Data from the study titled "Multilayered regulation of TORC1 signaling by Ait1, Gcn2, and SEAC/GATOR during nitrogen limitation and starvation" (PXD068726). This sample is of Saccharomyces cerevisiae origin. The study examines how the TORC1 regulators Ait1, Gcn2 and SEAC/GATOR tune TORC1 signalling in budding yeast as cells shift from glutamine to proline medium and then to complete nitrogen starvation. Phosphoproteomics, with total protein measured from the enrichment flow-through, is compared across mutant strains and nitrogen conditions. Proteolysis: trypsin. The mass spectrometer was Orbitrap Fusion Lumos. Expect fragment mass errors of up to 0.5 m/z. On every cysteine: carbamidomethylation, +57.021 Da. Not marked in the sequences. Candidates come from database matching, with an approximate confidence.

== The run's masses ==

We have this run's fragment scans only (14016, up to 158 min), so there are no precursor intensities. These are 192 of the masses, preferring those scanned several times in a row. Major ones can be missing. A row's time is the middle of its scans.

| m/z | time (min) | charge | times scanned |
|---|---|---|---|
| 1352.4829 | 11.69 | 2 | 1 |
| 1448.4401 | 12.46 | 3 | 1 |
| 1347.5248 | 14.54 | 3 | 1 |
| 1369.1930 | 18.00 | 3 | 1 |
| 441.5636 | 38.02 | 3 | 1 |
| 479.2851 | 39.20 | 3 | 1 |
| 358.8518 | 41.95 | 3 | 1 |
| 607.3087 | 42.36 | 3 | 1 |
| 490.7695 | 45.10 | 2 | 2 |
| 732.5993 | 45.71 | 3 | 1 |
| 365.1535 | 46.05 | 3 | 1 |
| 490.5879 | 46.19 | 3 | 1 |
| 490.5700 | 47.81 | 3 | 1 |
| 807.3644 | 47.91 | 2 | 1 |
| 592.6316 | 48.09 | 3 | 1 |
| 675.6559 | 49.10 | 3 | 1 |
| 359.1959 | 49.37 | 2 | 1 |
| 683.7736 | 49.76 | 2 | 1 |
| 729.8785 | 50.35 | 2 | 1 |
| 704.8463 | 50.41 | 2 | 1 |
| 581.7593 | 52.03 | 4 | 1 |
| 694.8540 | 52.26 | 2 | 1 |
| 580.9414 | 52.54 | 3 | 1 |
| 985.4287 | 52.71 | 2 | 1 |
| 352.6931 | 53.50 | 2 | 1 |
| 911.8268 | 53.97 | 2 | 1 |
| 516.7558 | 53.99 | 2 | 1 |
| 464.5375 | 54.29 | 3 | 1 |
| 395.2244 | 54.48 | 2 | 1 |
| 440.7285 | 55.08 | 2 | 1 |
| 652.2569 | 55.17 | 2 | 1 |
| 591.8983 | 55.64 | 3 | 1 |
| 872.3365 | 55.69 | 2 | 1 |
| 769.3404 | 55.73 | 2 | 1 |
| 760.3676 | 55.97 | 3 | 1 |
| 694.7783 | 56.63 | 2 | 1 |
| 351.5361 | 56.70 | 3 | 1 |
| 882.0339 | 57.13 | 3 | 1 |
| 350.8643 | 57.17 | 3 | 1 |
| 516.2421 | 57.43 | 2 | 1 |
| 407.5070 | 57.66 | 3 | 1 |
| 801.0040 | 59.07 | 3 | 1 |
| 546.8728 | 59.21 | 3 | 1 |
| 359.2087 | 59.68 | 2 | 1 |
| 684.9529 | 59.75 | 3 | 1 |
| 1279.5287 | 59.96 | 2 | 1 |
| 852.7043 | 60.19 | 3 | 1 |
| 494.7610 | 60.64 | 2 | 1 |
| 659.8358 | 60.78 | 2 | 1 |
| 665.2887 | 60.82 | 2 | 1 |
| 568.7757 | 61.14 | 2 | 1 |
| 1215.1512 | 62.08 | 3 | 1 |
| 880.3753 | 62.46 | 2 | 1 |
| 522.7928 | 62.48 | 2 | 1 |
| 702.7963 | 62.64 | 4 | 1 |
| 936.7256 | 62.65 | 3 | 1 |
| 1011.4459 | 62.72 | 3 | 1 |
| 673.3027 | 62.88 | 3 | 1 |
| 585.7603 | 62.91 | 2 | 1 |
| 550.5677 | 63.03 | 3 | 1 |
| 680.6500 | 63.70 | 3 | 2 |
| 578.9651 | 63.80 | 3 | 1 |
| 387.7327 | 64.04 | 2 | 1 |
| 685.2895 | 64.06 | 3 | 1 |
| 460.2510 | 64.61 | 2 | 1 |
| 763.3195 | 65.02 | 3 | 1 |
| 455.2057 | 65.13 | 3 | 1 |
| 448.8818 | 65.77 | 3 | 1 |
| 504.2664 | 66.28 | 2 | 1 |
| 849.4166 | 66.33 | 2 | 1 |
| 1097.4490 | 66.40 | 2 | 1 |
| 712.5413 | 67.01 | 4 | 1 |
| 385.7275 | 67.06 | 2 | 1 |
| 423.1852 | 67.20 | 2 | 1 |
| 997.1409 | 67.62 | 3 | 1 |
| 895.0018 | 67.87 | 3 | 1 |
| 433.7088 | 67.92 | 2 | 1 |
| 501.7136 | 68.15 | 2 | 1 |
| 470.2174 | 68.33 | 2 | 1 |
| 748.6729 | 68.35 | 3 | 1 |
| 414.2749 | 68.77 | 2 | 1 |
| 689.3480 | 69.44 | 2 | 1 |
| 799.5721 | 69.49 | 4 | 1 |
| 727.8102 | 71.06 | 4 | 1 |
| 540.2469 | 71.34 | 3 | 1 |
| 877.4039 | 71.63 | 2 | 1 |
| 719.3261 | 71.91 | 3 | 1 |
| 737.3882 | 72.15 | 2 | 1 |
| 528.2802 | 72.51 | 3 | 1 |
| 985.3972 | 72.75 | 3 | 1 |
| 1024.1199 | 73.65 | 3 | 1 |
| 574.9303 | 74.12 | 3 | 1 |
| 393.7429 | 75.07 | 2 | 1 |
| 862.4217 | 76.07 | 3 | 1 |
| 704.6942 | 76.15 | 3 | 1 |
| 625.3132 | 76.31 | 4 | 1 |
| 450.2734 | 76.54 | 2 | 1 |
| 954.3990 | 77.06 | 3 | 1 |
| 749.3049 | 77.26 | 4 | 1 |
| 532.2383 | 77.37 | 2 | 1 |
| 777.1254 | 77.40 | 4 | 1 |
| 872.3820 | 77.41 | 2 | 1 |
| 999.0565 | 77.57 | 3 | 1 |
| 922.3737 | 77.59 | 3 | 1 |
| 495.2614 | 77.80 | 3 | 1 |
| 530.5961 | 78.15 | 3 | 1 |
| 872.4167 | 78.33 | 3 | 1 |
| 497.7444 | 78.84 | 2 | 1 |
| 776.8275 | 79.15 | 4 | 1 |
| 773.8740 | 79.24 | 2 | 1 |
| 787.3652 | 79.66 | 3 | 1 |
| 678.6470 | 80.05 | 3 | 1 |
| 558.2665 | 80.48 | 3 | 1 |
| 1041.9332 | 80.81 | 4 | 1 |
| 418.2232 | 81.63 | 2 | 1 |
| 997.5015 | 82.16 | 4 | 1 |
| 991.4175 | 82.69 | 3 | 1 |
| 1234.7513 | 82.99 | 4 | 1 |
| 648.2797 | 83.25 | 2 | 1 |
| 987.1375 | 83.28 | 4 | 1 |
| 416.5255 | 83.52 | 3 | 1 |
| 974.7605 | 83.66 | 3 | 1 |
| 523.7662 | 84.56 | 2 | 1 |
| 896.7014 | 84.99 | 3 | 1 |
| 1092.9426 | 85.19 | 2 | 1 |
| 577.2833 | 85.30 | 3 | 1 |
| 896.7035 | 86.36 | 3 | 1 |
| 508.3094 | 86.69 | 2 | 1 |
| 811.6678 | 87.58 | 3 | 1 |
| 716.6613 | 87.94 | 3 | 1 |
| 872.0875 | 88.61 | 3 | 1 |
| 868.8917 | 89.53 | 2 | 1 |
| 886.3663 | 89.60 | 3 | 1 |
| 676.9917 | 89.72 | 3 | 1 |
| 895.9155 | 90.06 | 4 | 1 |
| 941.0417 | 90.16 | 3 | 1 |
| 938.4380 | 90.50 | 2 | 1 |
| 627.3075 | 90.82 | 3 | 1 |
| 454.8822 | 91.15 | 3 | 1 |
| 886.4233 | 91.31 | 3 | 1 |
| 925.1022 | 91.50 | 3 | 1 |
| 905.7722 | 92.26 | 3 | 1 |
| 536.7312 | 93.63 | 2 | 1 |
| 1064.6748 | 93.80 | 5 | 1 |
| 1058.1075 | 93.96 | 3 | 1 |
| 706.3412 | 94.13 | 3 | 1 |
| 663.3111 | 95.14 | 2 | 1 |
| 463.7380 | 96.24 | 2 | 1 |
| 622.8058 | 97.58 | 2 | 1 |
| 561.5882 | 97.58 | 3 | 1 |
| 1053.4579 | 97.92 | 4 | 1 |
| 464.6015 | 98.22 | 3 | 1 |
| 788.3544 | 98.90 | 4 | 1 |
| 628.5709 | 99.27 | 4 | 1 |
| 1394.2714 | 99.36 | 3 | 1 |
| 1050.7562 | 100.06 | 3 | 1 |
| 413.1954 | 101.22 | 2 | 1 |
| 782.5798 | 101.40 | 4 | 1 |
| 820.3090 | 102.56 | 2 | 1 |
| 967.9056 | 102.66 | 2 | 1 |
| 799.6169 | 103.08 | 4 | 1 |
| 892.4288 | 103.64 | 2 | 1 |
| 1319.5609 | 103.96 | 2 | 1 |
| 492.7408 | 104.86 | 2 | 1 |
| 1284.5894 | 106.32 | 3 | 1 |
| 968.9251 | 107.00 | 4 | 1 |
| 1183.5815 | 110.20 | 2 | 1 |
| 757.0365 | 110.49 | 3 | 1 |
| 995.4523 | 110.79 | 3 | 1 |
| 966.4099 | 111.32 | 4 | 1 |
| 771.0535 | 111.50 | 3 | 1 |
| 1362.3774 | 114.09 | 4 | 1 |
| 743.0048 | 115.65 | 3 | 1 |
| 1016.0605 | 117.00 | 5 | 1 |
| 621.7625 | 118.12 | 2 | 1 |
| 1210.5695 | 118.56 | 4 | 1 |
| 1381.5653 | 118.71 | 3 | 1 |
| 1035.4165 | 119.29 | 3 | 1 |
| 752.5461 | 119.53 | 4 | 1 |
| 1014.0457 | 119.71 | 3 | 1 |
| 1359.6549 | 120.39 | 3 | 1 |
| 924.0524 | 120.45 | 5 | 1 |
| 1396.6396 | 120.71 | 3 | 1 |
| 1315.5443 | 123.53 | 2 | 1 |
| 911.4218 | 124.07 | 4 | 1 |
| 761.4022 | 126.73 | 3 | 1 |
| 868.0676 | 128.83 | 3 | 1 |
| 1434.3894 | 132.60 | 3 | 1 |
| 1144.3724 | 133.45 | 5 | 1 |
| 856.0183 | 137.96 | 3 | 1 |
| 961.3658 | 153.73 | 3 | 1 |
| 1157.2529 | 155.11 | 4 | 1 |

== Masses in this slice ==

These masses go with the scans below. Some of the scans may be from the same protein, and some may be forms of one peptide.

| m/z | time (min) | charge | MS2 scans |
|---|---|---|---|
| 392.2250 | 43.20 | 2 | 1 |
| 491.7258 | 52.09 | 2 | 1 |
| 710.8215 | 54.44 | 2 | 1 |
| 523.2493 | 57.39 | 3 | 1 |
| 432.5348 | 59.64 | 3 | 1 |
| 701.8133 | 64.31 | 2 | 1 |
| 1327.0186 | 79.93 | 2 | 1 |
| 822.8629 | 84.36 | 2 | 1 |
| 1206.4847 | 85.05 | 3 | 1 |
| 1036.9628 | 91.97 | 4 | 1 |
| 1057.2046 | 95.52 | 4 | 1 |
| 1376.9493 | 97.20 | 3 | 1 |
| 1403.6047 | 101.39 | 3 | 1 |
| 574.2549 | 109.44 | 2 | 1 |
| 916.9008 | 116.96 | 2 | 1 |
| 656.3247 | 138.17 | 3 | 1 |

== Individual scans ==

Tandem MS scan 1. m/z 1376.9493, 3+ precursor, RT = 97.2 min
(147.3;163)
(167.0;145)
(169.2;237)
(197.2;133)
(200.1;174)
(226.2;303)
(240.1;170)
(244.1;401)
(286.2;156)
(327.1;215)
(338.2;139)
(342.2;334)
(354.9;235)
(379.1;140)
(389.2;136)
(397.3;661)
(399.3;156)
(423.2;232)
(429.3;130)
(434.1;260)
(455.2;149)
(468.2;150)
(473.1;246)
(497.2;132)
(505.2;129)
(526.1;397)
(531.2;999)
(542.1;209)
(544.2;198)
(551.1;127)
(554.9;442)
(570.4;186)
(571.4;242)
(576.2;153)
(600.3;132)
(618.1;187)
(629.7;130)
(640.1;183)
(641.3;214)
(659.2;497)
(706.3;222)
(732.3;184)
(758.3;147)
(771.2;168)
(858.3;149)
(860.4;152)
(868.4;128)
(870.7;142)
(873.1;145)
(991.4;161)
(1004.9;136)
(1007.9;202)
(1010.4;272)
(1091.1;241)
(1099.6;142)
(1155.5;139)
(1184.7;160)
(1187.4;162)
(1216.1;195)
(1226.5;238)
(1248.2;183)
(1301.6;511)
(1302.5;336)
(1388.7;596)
Top candidate: ENEPVAEVADENKMPEDTTDVEQVASPNDNESNPSEAK - 60% or other - 40%
From: Chitin biosynthesis protein CHS5 (CHS5, Q12114), if the peptide is right
Ions assigned:
y2-H2O: 200.1
b2-H2O: 226.2
b2: 244.1
y4: 434.1
y5: 531.2
y7: 732.3
b8: 868.4
y12: 1301.6
y12 isotope: 1302.5
y13: 1388.7

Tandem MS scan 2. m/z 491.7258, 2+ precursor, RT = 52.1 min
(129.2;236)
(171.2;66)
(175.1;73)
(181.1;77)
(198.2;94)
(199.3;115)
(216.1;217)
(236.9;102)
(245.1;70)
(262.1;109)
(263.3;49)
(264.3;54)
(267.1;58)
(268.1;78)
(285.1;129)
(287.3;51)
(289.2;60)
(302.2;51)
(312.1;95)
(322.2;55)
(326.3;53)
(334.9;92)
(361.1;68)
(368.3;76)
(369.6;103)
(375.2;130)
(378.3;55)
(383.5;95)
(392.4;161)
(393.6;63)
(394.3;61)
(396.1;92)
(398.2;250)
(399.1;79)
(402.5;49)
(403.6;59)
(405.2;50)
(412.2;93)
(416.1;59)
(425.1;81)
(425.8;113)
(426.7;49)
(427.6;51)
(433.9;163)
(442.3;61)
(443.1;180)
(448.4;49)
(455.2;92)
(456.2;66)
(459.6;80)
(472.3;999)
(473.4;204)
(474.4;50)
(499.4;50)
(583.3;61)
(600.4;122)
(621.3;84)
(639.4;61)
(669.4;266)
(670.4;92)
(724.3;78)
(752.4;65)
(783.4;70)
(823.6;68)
Top candidate: TNS[Phospho]QPLSR - 98%
From: Phosphatidylinositol 4-kinase PIK1 (PIK1, P39104)
Ions assigned:
y1: 175.1
b2-H2O: 198.2
b2: 216.1
y4++: 236.9
y2-NH3: 245.1
y2: 262.1
b3-H3PO4: 285.1
y3: 375.2
y7-H3PO4++: 392.4
y4-NH3: 455.2
y4: 472.3
y4 isotope: 473.4
y5-NH3: 583.3
y5: 600.4
y6-H3PO4: 669.4
y6-H3PO4 isotope: 670.4
y7-H3PO4: 783.4

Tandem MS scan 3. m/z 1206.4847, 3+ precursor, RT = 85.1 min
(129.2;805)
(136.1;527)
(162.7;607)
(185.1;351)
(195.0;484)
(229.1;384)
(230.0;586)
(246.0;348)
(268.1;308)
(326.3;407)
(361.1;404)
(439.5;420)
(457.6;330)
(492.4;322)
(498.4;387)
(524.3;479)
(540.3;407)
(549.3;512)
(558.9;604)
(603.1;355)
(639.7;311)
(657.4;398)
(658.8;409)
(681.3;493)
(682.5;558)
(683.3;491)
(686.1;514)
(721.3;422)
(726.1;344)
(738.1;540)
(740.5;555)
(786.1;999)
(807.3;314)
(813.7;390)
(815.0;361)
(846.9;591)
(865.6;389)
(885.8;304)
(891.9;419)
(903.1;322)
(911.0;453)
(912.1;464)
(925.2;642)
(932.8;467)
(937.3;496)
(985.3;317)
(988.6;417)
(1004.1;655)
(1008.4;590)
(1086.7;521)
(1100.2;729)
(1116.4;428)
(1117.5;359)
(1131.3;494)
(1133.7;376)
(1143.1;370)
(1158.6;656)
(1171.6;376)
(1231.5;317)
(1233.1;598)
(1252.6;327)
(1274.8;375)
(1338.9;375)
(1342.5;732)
Top candidate: no reliable match

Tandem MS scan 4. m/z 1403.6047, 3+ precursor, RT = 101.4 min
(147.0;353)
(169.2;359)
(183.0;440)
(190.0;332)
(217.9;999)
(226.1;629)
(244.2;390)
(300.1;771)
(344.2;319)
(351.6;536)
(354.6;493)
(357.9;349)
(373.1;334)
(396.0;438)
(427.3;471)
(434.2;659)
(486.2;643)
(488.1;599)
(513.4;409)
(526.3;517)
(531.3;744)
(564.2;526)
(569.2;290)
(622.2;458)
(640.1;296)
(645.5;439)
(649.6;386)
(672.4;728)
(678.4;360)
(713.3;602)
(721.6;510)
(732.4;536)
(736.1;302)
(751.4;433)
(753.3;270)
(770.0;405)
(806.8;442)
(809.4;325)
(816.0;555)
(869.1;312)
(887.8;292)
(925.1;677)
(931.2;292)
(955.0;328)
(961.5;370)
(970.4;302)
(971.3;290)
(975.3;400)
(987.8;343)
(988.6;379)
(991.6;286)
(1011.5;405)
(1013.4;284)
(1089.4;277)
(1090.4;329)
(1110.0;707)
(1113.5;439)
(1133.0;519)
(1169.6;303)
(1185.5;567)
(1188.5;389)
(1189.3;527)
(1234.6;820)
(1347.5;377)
Top candidate: ENEPVAEVADENKMPEDTTDVEQVAS[Phospho]PNDNESNPSEAK - 80% or other - 20%
From: Chitin biosynthesis protein CHS5 (CHS5, Q12114), if the peptide is right
Ions assigned:
y1: 147.0
y2 or y4++: 217.9
b2: 244.2
b3: 373.1
y4: 434.2
y5: 531.3
b5: 569.2
b6: 640.1
y6: 645.5
b13++: 713.3
y7: 732.4
y9: 975.3
y10: 1090.4

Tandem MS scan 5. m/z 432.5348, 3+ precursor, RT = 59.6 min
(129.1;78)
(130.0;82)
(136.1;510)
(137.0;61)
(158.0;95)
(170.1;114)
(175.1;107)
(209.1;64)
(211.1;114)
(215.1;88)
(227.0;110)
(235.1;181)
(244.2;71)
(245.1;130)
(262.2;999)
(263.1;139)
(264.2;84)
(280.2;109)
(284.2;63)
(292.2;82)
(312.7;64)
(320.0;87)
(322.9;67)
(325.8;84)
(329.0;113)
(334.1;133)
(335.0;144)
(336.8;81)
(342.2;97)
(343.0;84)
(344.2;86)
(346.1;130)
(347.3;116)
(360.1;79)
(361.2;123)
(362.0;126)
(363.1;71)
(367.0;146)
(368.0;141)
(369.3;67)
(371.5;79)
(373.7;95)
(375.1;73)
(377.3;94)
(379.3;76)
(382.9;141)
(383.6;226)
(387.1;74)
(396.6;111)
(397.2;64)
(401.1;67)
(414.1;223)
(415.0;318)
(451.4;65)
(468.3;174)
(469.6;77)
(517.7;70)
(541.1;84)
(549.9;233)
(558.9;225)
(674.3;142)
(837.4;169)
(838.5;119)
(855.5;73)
Top candidate: VYARS[Phospho]VYDSR - 95%
From: Enolase 2 (ENO2, P00925) (or a close relative)
Ions assigned:
imm Y: 136.1
y1-NH3: 158.0
y1: 175.1
a2: 235.1
y2-H2O: 244.2
b2-H2O or y2-NH3: 245.1
y2: 262.2
b5-H3PO4++: 280.2
y5++ or b5-H2O++: 320.0
b5++: 329.0
b3: 334.1
y3-NH3: 360.1
y3: 377.3
y9-H3PO4++: 549.9

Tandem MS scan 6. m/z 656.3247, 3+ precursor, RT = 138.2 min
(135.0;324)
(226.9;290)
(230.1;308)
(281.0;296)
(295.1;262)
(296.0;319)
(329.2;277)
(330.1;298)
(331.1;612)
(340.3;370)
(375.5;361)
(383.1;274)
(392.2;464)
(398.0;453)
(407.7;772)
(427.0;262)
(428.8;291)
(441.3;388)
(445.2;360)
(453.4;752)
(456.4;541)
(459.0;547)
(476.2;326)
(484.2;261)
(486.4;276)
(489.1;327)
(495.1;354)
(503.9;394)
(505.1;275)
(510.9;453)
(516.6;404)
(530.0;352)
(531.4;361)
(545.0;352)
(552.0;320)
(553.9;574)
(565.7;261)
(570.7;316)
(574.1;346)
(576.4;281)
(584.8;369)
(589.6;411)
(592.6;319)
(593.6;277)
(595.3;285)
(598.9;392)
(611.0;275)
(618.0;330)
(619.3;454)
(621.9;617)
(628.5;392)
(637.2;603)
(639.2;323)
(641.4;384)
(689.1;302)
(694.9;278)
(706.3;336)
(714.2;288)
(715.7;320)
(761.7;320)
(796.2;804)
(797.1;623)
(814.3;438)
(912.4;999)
Top candidate: INFEPILEVPETSS[Phospho]PSK - 50% or INFEPILEVPET[Phospho]SSPSK - 35% or INFEPILEVPETS[Phospho]SPSK - 10%
From: DNA repair protein RAD9 (RAD9, P14737)
Ions assigned under the best match:
y3: 331.1
y8++: 456.4
y10++: 570.7
b11++: 641.4
b6: 714.2
y8: 912.4

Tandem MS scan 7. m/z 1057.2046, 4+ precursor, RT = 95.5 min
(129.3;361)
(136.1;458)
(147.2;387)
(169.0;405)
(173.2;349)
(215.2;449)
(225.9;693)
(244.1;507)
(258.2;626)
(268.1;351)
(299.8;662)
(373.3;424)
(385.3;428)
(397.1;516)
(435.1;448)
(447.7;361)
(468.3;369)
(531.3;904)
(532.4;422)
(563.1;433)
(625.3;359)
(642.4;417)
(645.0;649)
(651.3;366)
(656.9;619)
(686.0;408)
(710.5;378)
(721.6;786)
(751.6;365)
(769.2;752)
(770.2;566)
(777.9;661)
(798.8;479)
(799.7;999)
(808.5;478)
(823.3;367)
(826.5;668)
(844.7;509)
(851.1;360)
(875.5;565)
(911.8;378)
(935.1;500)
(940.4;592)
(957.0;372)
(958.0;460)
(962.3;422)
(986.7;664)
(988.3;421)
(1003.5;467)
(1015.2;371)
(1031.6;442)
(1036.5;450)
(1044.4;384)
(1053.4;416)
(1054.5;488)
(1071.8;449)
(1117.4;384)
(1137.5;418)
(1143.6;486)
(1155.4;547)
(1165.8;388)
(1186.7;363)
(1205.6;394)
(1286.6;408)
Top candidate: ENEPVAEVADENKM[Oxidation]PEDTTDVEQVAS[Phospho]PNDNESNPSEAK picked at isotope +1 - 55% or ENEPVAEVADENKM[Oxidation]PEDTTDVEQVASPNDNES[Phospho]NPSEAK picked at isotope +1 - 20% or ENEPVAEVADENKM[Oxidation]PEDT[Phospho]TDVEQVASPNDNESNPSEAK picked at isotope +1 - 5% or other - 20%
From: Chitin biosynthesis protein CHS5 (CHS5, Q12114), if the peptide is right
Ions assigned under the best match:
y1: 147.2
b2: 244.1
y5: 531.3
y5 isotope: 532.4
b7: 769.2
b10: 1054.5
b21++: 1165.8

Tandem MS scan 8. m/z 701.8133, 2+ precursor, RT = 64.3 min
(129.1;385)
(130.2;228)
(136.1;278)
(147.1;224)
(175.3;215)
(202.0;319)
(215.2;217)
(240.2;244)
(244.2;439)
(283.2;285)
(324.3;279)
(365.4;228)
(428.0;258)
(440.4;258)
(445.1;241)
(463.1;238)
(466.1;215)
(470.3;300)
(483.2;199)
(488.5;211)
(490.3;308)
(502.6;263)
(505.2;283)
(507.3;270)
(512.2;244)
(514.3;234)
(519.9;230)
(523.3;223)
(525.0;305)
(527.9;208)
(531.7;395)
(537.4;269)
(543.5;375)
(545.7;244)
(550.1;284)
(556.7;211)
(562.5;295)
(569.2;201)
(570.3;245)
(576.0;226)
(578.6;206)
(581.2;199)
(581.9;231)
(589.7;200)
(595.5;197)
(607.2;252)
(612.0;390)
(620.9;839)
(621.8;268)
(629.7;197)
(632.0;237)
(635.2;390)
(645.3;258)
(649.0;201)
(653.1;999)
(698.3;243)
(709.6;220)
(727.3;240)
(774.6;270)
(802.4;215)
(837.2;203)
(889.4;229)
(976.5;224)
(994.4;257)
Top candidate: TS[Phospho]SASSASLEGTPK - 25% or T[Phospho]SSASSASLEGTPK - 25% or TSSAS[Phospho]SASLEGTPK - 20% or TSS[Phospho]ASSASLEGTPK - 15%
From: Phosphatidylinositol 4-kinase PIK1 (PIK1, P39104)
Ions assigned under the best match:
y1-H2O: 129.1
y1: 147.1
y2: 244.2
b5 or y5-NH3: 514.3
p-H3PO4++: 653.1
y8: 802.4
y9: 889.4
y10: 976.5

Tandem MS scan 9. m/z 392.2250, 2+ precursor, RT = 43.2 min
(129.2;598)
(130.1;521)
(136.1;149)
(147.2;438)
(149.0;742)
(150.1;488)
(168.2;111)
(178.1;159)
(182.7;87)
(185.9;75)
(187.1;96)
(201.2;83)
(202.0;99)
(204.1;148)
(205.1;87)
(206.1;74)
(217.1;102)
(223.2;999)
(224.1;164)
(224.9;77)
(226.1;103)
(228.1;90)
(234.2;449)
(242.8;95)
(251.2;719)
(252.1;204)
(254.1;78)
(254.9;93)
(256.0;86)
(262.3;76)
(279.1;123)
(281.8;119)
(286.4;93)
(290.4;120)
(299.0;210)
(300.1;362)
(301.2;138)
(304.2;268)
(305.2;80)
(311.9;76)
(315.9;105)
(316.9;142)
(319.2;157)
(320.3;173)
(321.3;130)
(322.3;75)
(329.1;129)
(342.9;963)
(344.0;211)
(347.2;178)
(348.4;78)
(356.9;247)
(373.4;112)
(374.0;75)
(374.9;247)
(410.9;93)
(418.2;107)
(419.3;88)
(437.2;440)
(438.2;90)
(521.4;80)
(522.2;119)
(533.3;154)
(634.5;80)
Top candidate: HLADLSK - 95%
From: Enolase 2 (ENO2, P00925) (or a close relative)
Ions assigned:
y1-H2O: 129.2
y1: 147.2
y2-NH3: 217.1
a2: 223.2
y2: 234.2
b2: 251.2
b3-H2O: 304.2
y3: 347.2
b4: 437.2
b4 isotope: 438.2
y5: 533.3

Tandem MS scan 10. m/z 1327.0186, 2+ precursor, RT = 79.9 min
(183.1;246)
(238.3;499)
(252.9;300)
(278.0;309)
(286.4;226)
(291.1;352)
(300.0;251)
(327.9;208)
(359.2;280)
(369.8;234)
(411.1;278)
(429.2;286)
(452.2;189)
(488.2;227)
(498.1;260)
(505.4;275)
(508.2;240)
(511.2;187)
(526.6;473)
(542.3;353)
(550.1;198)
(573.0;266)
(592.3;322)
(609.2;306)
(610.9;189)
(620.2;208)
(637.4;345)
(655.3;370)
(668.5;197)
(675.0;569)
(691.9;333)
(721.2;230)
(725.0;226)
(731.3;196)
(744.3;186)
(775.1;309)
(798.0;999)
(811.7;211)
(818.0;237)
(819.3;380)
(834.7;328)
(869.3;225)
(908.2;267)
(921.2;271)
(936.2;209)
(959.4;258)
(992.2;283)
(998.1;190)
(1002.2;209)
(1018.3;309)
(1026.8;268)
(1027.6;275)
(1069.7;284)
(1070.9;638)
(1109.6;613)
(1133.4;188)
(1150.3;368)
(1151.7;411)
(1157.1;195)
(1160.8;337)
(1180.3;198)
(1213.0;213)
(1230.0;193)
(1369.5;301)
Top candidate: LLS[Phospho]DDEYEDDNNNDSTNNDKDK - 70% or LLSDDEY[Phospho]EDDNNNDSTNNDKDK - 15% or other - 15%
From: RNA polymerase II transcriptional coactivator SUB1 (SUB1, P54000)
Ions assigned under the best match:
y4: 505.4
b5-H3PO4: 526.6
y7: 834.7
b8-H2O: 1027.6
b9: 1160.8

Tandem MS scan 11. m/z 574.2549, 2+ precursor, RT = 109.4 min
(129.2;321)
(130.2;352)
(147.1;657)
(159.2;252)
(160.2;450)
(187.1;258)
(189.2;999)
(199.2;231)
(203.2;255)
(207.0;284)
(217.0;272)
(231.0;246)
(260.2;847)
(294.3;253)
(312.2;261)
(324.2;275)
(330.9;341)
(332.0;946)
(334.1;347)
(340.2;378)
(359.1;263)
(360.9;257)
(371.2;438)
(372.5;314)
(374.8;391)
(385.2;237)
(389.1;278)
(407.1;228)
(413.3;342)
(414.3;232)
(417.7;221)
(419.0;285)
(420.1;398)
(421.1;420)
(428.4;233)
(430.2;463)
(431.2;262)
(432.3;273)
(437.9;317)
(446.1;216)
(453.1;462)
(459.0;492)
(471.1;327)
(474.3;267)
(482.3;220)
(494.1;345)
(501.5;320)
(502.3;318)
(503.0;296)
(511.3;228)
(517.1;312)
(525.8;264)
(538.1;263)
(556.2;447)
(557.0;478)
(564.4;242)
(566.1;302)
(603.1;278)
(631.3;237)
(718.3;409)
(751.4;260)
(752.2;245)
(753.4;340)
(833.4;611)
Top candidate: S[Phospho]FDDTIELK - 99%
From: Phosphatidylinositol 4-kinase PIK1 (PIK1, P39104)
Ions assigned:
y1-H2O: 129.2
y1: 147.1
b2-H3PO4: 217.0
y2: 260.2
b3-H3PO4: 332.0
y3: 389.1
b3: 430.2
y4: 502.3
y6: 718.3
y7: 833.4

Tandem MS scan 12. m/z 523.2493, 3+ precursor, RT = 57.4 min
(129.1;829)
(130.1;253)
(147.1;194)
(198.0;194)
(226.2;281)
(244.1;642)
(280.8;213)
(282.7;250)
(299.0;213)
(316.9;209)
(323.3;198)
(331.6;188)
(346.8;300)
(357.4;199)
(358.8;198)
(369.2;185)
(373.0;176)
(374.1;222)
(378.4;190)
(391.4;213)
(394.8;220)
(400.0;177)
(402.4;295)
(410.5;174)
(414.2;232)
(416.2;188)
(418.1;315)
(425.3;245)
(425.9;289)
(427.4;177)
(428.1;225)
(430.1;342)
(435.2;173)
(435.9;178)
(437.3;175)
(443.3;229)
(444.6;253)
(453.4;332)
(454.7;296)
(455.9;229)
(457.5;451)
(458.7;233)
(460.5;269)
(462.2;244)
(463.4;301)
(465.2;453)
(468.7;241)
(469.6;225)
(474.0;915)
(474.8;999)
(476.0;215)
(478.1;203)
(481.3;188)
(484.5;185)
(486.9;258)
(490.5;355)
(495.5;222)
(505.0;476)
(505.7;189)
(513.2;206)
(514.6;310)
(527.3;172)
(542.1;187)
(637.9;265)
Top candidate: NT[Phospho]MSKPSNSSPIPK - 35% or NTMSKPSNSS[Phospho]PIPK - 25% or NTMSKPSNS[Phospho]SPIPK - 15% or NTMSKPS[Phospho]NSSPIPK - 10%
From: DNA repair protein RAD9 (RAD9, P14737)
Ions assigned under the best match:
y1-H2O: 129.1
y1: 147.1
b2-H3PO4: 198.0
y2: 244.1
y3: 357.4
b4-H3PO4: 416.2
b9-H3PO4++: 465.2
p-H3PO4+++: 490.5
b9++: 514.6

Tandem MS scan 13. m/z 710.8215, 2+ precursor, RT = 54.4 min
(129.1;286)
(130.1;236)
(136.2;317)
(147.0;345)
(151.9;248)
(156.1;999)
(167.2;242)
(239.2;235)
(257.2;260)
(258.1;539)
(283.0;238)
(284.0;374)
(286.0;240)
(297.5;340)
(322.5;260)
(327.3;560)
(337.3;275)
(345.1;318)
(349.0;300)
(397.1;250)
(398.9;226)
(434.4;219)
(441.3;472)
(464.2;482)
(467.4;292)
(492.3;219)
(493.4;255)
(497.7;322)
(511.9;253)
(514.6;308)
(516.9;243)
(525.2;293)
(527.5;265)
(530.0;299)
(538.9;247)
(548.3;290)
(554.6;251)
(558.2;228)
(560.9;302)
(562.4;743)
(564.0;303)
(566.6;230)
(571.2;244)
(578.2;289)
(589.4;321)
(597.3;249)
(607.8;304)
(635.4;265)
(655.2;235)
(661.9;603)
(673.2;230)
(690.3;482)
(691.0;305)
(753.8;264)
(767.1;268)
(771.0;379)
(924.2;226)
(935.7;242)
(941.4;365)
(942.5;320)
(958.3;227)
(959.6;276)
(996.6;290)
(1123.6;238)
Top candidate: RTS[Phospho]PIDNVSNTH - 85% or other - 15%
From: Mediator of RNA polymerase II transcription subunit 10 (NUT2, Q06213)
Ions assigned:
a1: 129.1
y1: 156.1
y2-H2O: 239.2
y2: 257.2
b2: 258.1
b3-H3PO4: 327.3
a3: 397.1
b5: 635.4
p-H3PO4++: 661.9
y9: 996.6

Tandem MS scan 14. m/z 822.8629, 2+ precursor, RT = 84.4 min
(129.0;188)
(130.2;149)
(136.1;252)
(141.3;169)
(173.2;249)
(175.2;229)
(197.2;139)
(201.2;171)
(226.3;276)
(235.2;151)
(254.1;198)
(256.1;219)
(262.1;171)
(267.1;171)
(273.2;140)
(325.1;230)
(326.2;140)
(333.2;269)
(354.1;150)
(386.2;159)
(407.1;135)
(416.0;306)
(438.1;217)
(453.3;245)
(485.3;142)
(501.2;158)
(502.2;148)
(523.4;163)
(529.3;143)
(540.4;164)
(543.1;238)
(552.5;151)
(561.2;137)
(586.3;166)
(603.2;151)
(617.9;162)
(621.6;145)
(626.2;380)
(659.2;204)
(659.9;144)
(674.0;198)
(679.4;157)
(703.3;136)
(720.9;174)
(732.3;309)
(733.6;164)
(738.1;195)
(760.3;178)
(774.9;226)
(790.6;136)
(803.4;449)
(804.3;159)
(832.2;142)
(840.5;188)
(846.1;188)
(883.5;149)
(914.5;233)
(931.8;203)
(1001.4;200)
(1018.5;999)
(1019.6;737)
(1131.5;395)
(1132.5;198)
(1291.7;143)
Top candidate: S[Phospho]VSCISQAENGVASR - 80% or SVS[Phospho]CISQAENGVASR - 15%
From: Vacuolar protein sorting-associated protein 41 (VPS41, P38959)
Ions assigned under the best match:
y1: 175.2
b3-H3PO4: 256.1
y2: 262.1
b2: 267.1
y3: 333.2
b3: 354.1
b4-H3PO4: 416.0
b5-H3PO4: 529.3
y6-NH3: 586.3
y6: 603.2
y7: 732.3
y8: 803.4
y8 isotope: 804.3
y10: 1018.5
y10 isotope: 1019.6
y11: 1131.5
y11 isotope: 1132.5
y12: 1291.7

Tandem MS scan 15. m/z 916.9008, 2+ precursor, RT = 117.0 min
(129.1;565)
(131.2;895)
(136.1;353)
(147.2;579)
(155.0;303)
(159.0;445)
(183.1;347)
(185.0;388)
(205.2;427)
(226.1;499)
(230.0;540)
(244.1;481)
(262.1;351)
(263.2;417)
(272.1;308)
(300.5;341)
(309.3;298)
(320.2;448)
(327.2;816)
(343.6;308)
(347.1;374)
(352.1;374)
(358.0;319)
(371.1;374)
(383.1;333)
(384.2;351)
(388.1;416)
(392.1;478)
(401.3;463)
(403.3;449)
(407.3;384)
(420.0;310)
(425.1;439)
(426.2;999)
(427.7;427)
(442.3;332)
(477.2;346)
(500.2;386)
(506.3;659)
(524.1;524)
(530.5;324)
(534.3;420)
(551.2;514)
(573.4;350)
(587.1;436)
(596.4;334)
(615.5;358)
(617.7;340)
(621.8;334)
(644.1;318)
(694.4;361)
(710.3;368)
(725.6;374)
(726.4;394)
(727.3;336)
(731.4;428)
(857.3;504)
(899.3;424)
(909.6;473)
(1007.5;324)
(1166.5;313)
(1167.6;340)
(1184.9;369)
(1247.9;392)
Top candidate: SADNYDCALEGIVT[Phospho]PK - 99%
From: DNA repair protein RAD9 (RAD9, P14737)
Ions assigned:
imm Y: 136.1
y1: 147.2
b2: 159.0
y2-H2O: 226.1
y2: 244.1
y3-H3PO4: 327.2
b4-NH3: 371.1
b4: 388.1
y3: 425.1
y4-H3PO4: 426.2
y4: 524.1
b5: 551.2
y6-H3PO4: 596.4
y6: 694.4
y9-H3PO4: 909.6
y9: 1007.5
y10: 1167.6

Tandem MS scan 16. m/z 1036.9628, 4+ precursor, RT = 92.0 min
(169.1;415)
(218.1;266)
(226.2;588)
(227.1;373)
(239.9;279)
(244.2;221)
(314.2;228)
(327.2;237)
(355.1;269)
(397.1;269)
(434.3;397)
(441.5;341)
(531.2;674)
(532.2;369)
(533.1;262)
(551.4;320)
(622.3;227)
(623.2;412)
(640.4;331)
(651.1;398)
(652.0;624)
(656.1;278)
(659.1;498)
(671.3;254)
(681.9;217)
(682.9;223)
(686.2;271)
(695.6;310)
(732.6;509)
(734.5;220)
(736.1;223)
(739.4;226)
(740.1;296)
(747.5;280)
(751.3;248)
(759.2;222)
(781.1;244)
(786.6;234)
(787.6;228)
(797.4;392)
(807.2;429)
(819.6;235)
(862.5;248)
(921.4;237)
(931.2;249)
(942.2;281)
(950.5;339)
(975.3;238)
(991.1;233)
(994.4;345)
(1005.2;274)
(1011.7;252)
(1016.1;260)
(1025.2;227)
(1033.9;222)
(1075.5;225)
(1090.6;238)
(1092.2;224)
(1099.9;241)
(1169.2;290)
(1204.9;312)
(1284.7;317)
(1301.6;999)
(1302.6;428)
Top candidate: ENEPVAEVADENKM[Oxidation]PEDTTDVEQVASPNDNESNPSEAK - 90%
From: Chitin biosynthesis protein CHS5 (CHS5, Q12114)
Ions assigned:
y2: 218.1
b2-H2O: 226.2
b2: 244.2
y4: 434.3
y5: 531.2
b5-H2O: 551.4
b6-H2O: 622.3
b6: 640.4
y7: 732.6
y26+++: 950.5
y9: 975.3
y10: 1090.6
y11: 1204.9
y12: 1301.6
y12 isotope: 1302.6

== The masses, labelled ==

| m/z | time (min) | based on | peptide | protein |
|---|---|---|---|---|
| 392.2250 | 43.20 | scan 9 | HLADLSK | ENO2 (or a close relative) |
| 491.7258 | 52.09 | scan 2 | TNS[Phospho]QPLSR | PIK1 |
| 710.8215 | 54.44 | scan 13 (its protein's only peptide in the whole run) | RTS[Phospho]PIDNVSNTH | NUT2 (rests on one peptide) |
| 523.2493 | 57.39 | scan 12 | NT[Phospho]MSKPSNSSPIPK (site uncertain) | RAD9 |
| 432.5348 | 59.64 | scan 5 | VYARS[Phospho]VYDSR | ENO2 (or a close relative) |
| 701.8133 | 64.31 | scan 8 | TS[Phospho]SASSASLEGTPK (site uncertain) | PIK1 |
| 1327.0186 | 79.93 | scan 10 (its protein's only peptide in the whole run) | LLS[Phospho]DDEYEDDNNNDSTNNDKDK (site uncertain) | SUB1 (rests on one peptide) |
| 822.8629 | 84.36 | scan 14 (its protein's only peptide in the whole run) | S[Phospho]VSCISQAENGVASR (site uncertain) | VPS41 (rests on one peptide) |
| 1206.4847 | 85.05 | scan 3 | no label | - |
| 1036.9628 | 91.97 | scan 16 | ENEPVAEVADENKM[Oxidation]PEDTTDVEQVASPNDNESNPSEAK | CHS5 |
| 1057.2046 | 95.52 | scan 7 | ENEPVAEVADENKM[Oxidation]PEDTTDVEQVAS[Phospho]PNDNESNPSEAK picked at isotope +1 (uncertain) | CHS5, if the peptide is right |
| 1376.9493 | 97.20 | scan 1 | ENEPVAEVADENKMPEDTTDVEQVASPNDNESNPSEAK (uncertain) | CHS5, if the peptide is right |
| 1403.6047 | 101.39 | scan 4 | ENEPVAEVADENKMPEDTTDVEQVAS[Phospho]PNDNESNPSEAK (uncertain) | CHS5, if the peptide is right |
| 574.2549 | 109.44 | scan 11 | S[Phospho]FDDTIELK | PIK1 |
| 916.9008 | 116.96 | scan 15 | SADNYDCALEGIVT[Phospho]PK | RAD9 |
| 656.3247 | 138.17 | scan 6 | INFEPILEVPETSS[Phospho]PSK (site uncertain) | RAD9 |

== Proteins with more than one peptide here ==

- Scans 2, 8 and 11: 3 peptides of Phosphatidylinositol 4-kinase PIK1 (PIK1, P39104). These scans cover residues 10-18, 377-390 and 394-401 of its 1066 residues.
- Scans 5 and 9: 2 peptides of Enolase 2 (ENO2, P00925). These scans cover residues 6-15 and 133-139 of its 437 residues. Each could also come from a close relative.
- Scans 6, 12 and 15: 3 peptides of DNA repair protein RAD9 (RAD9, P14737). These scans cover residues 205-220 and 481-511 of its 1309 residues.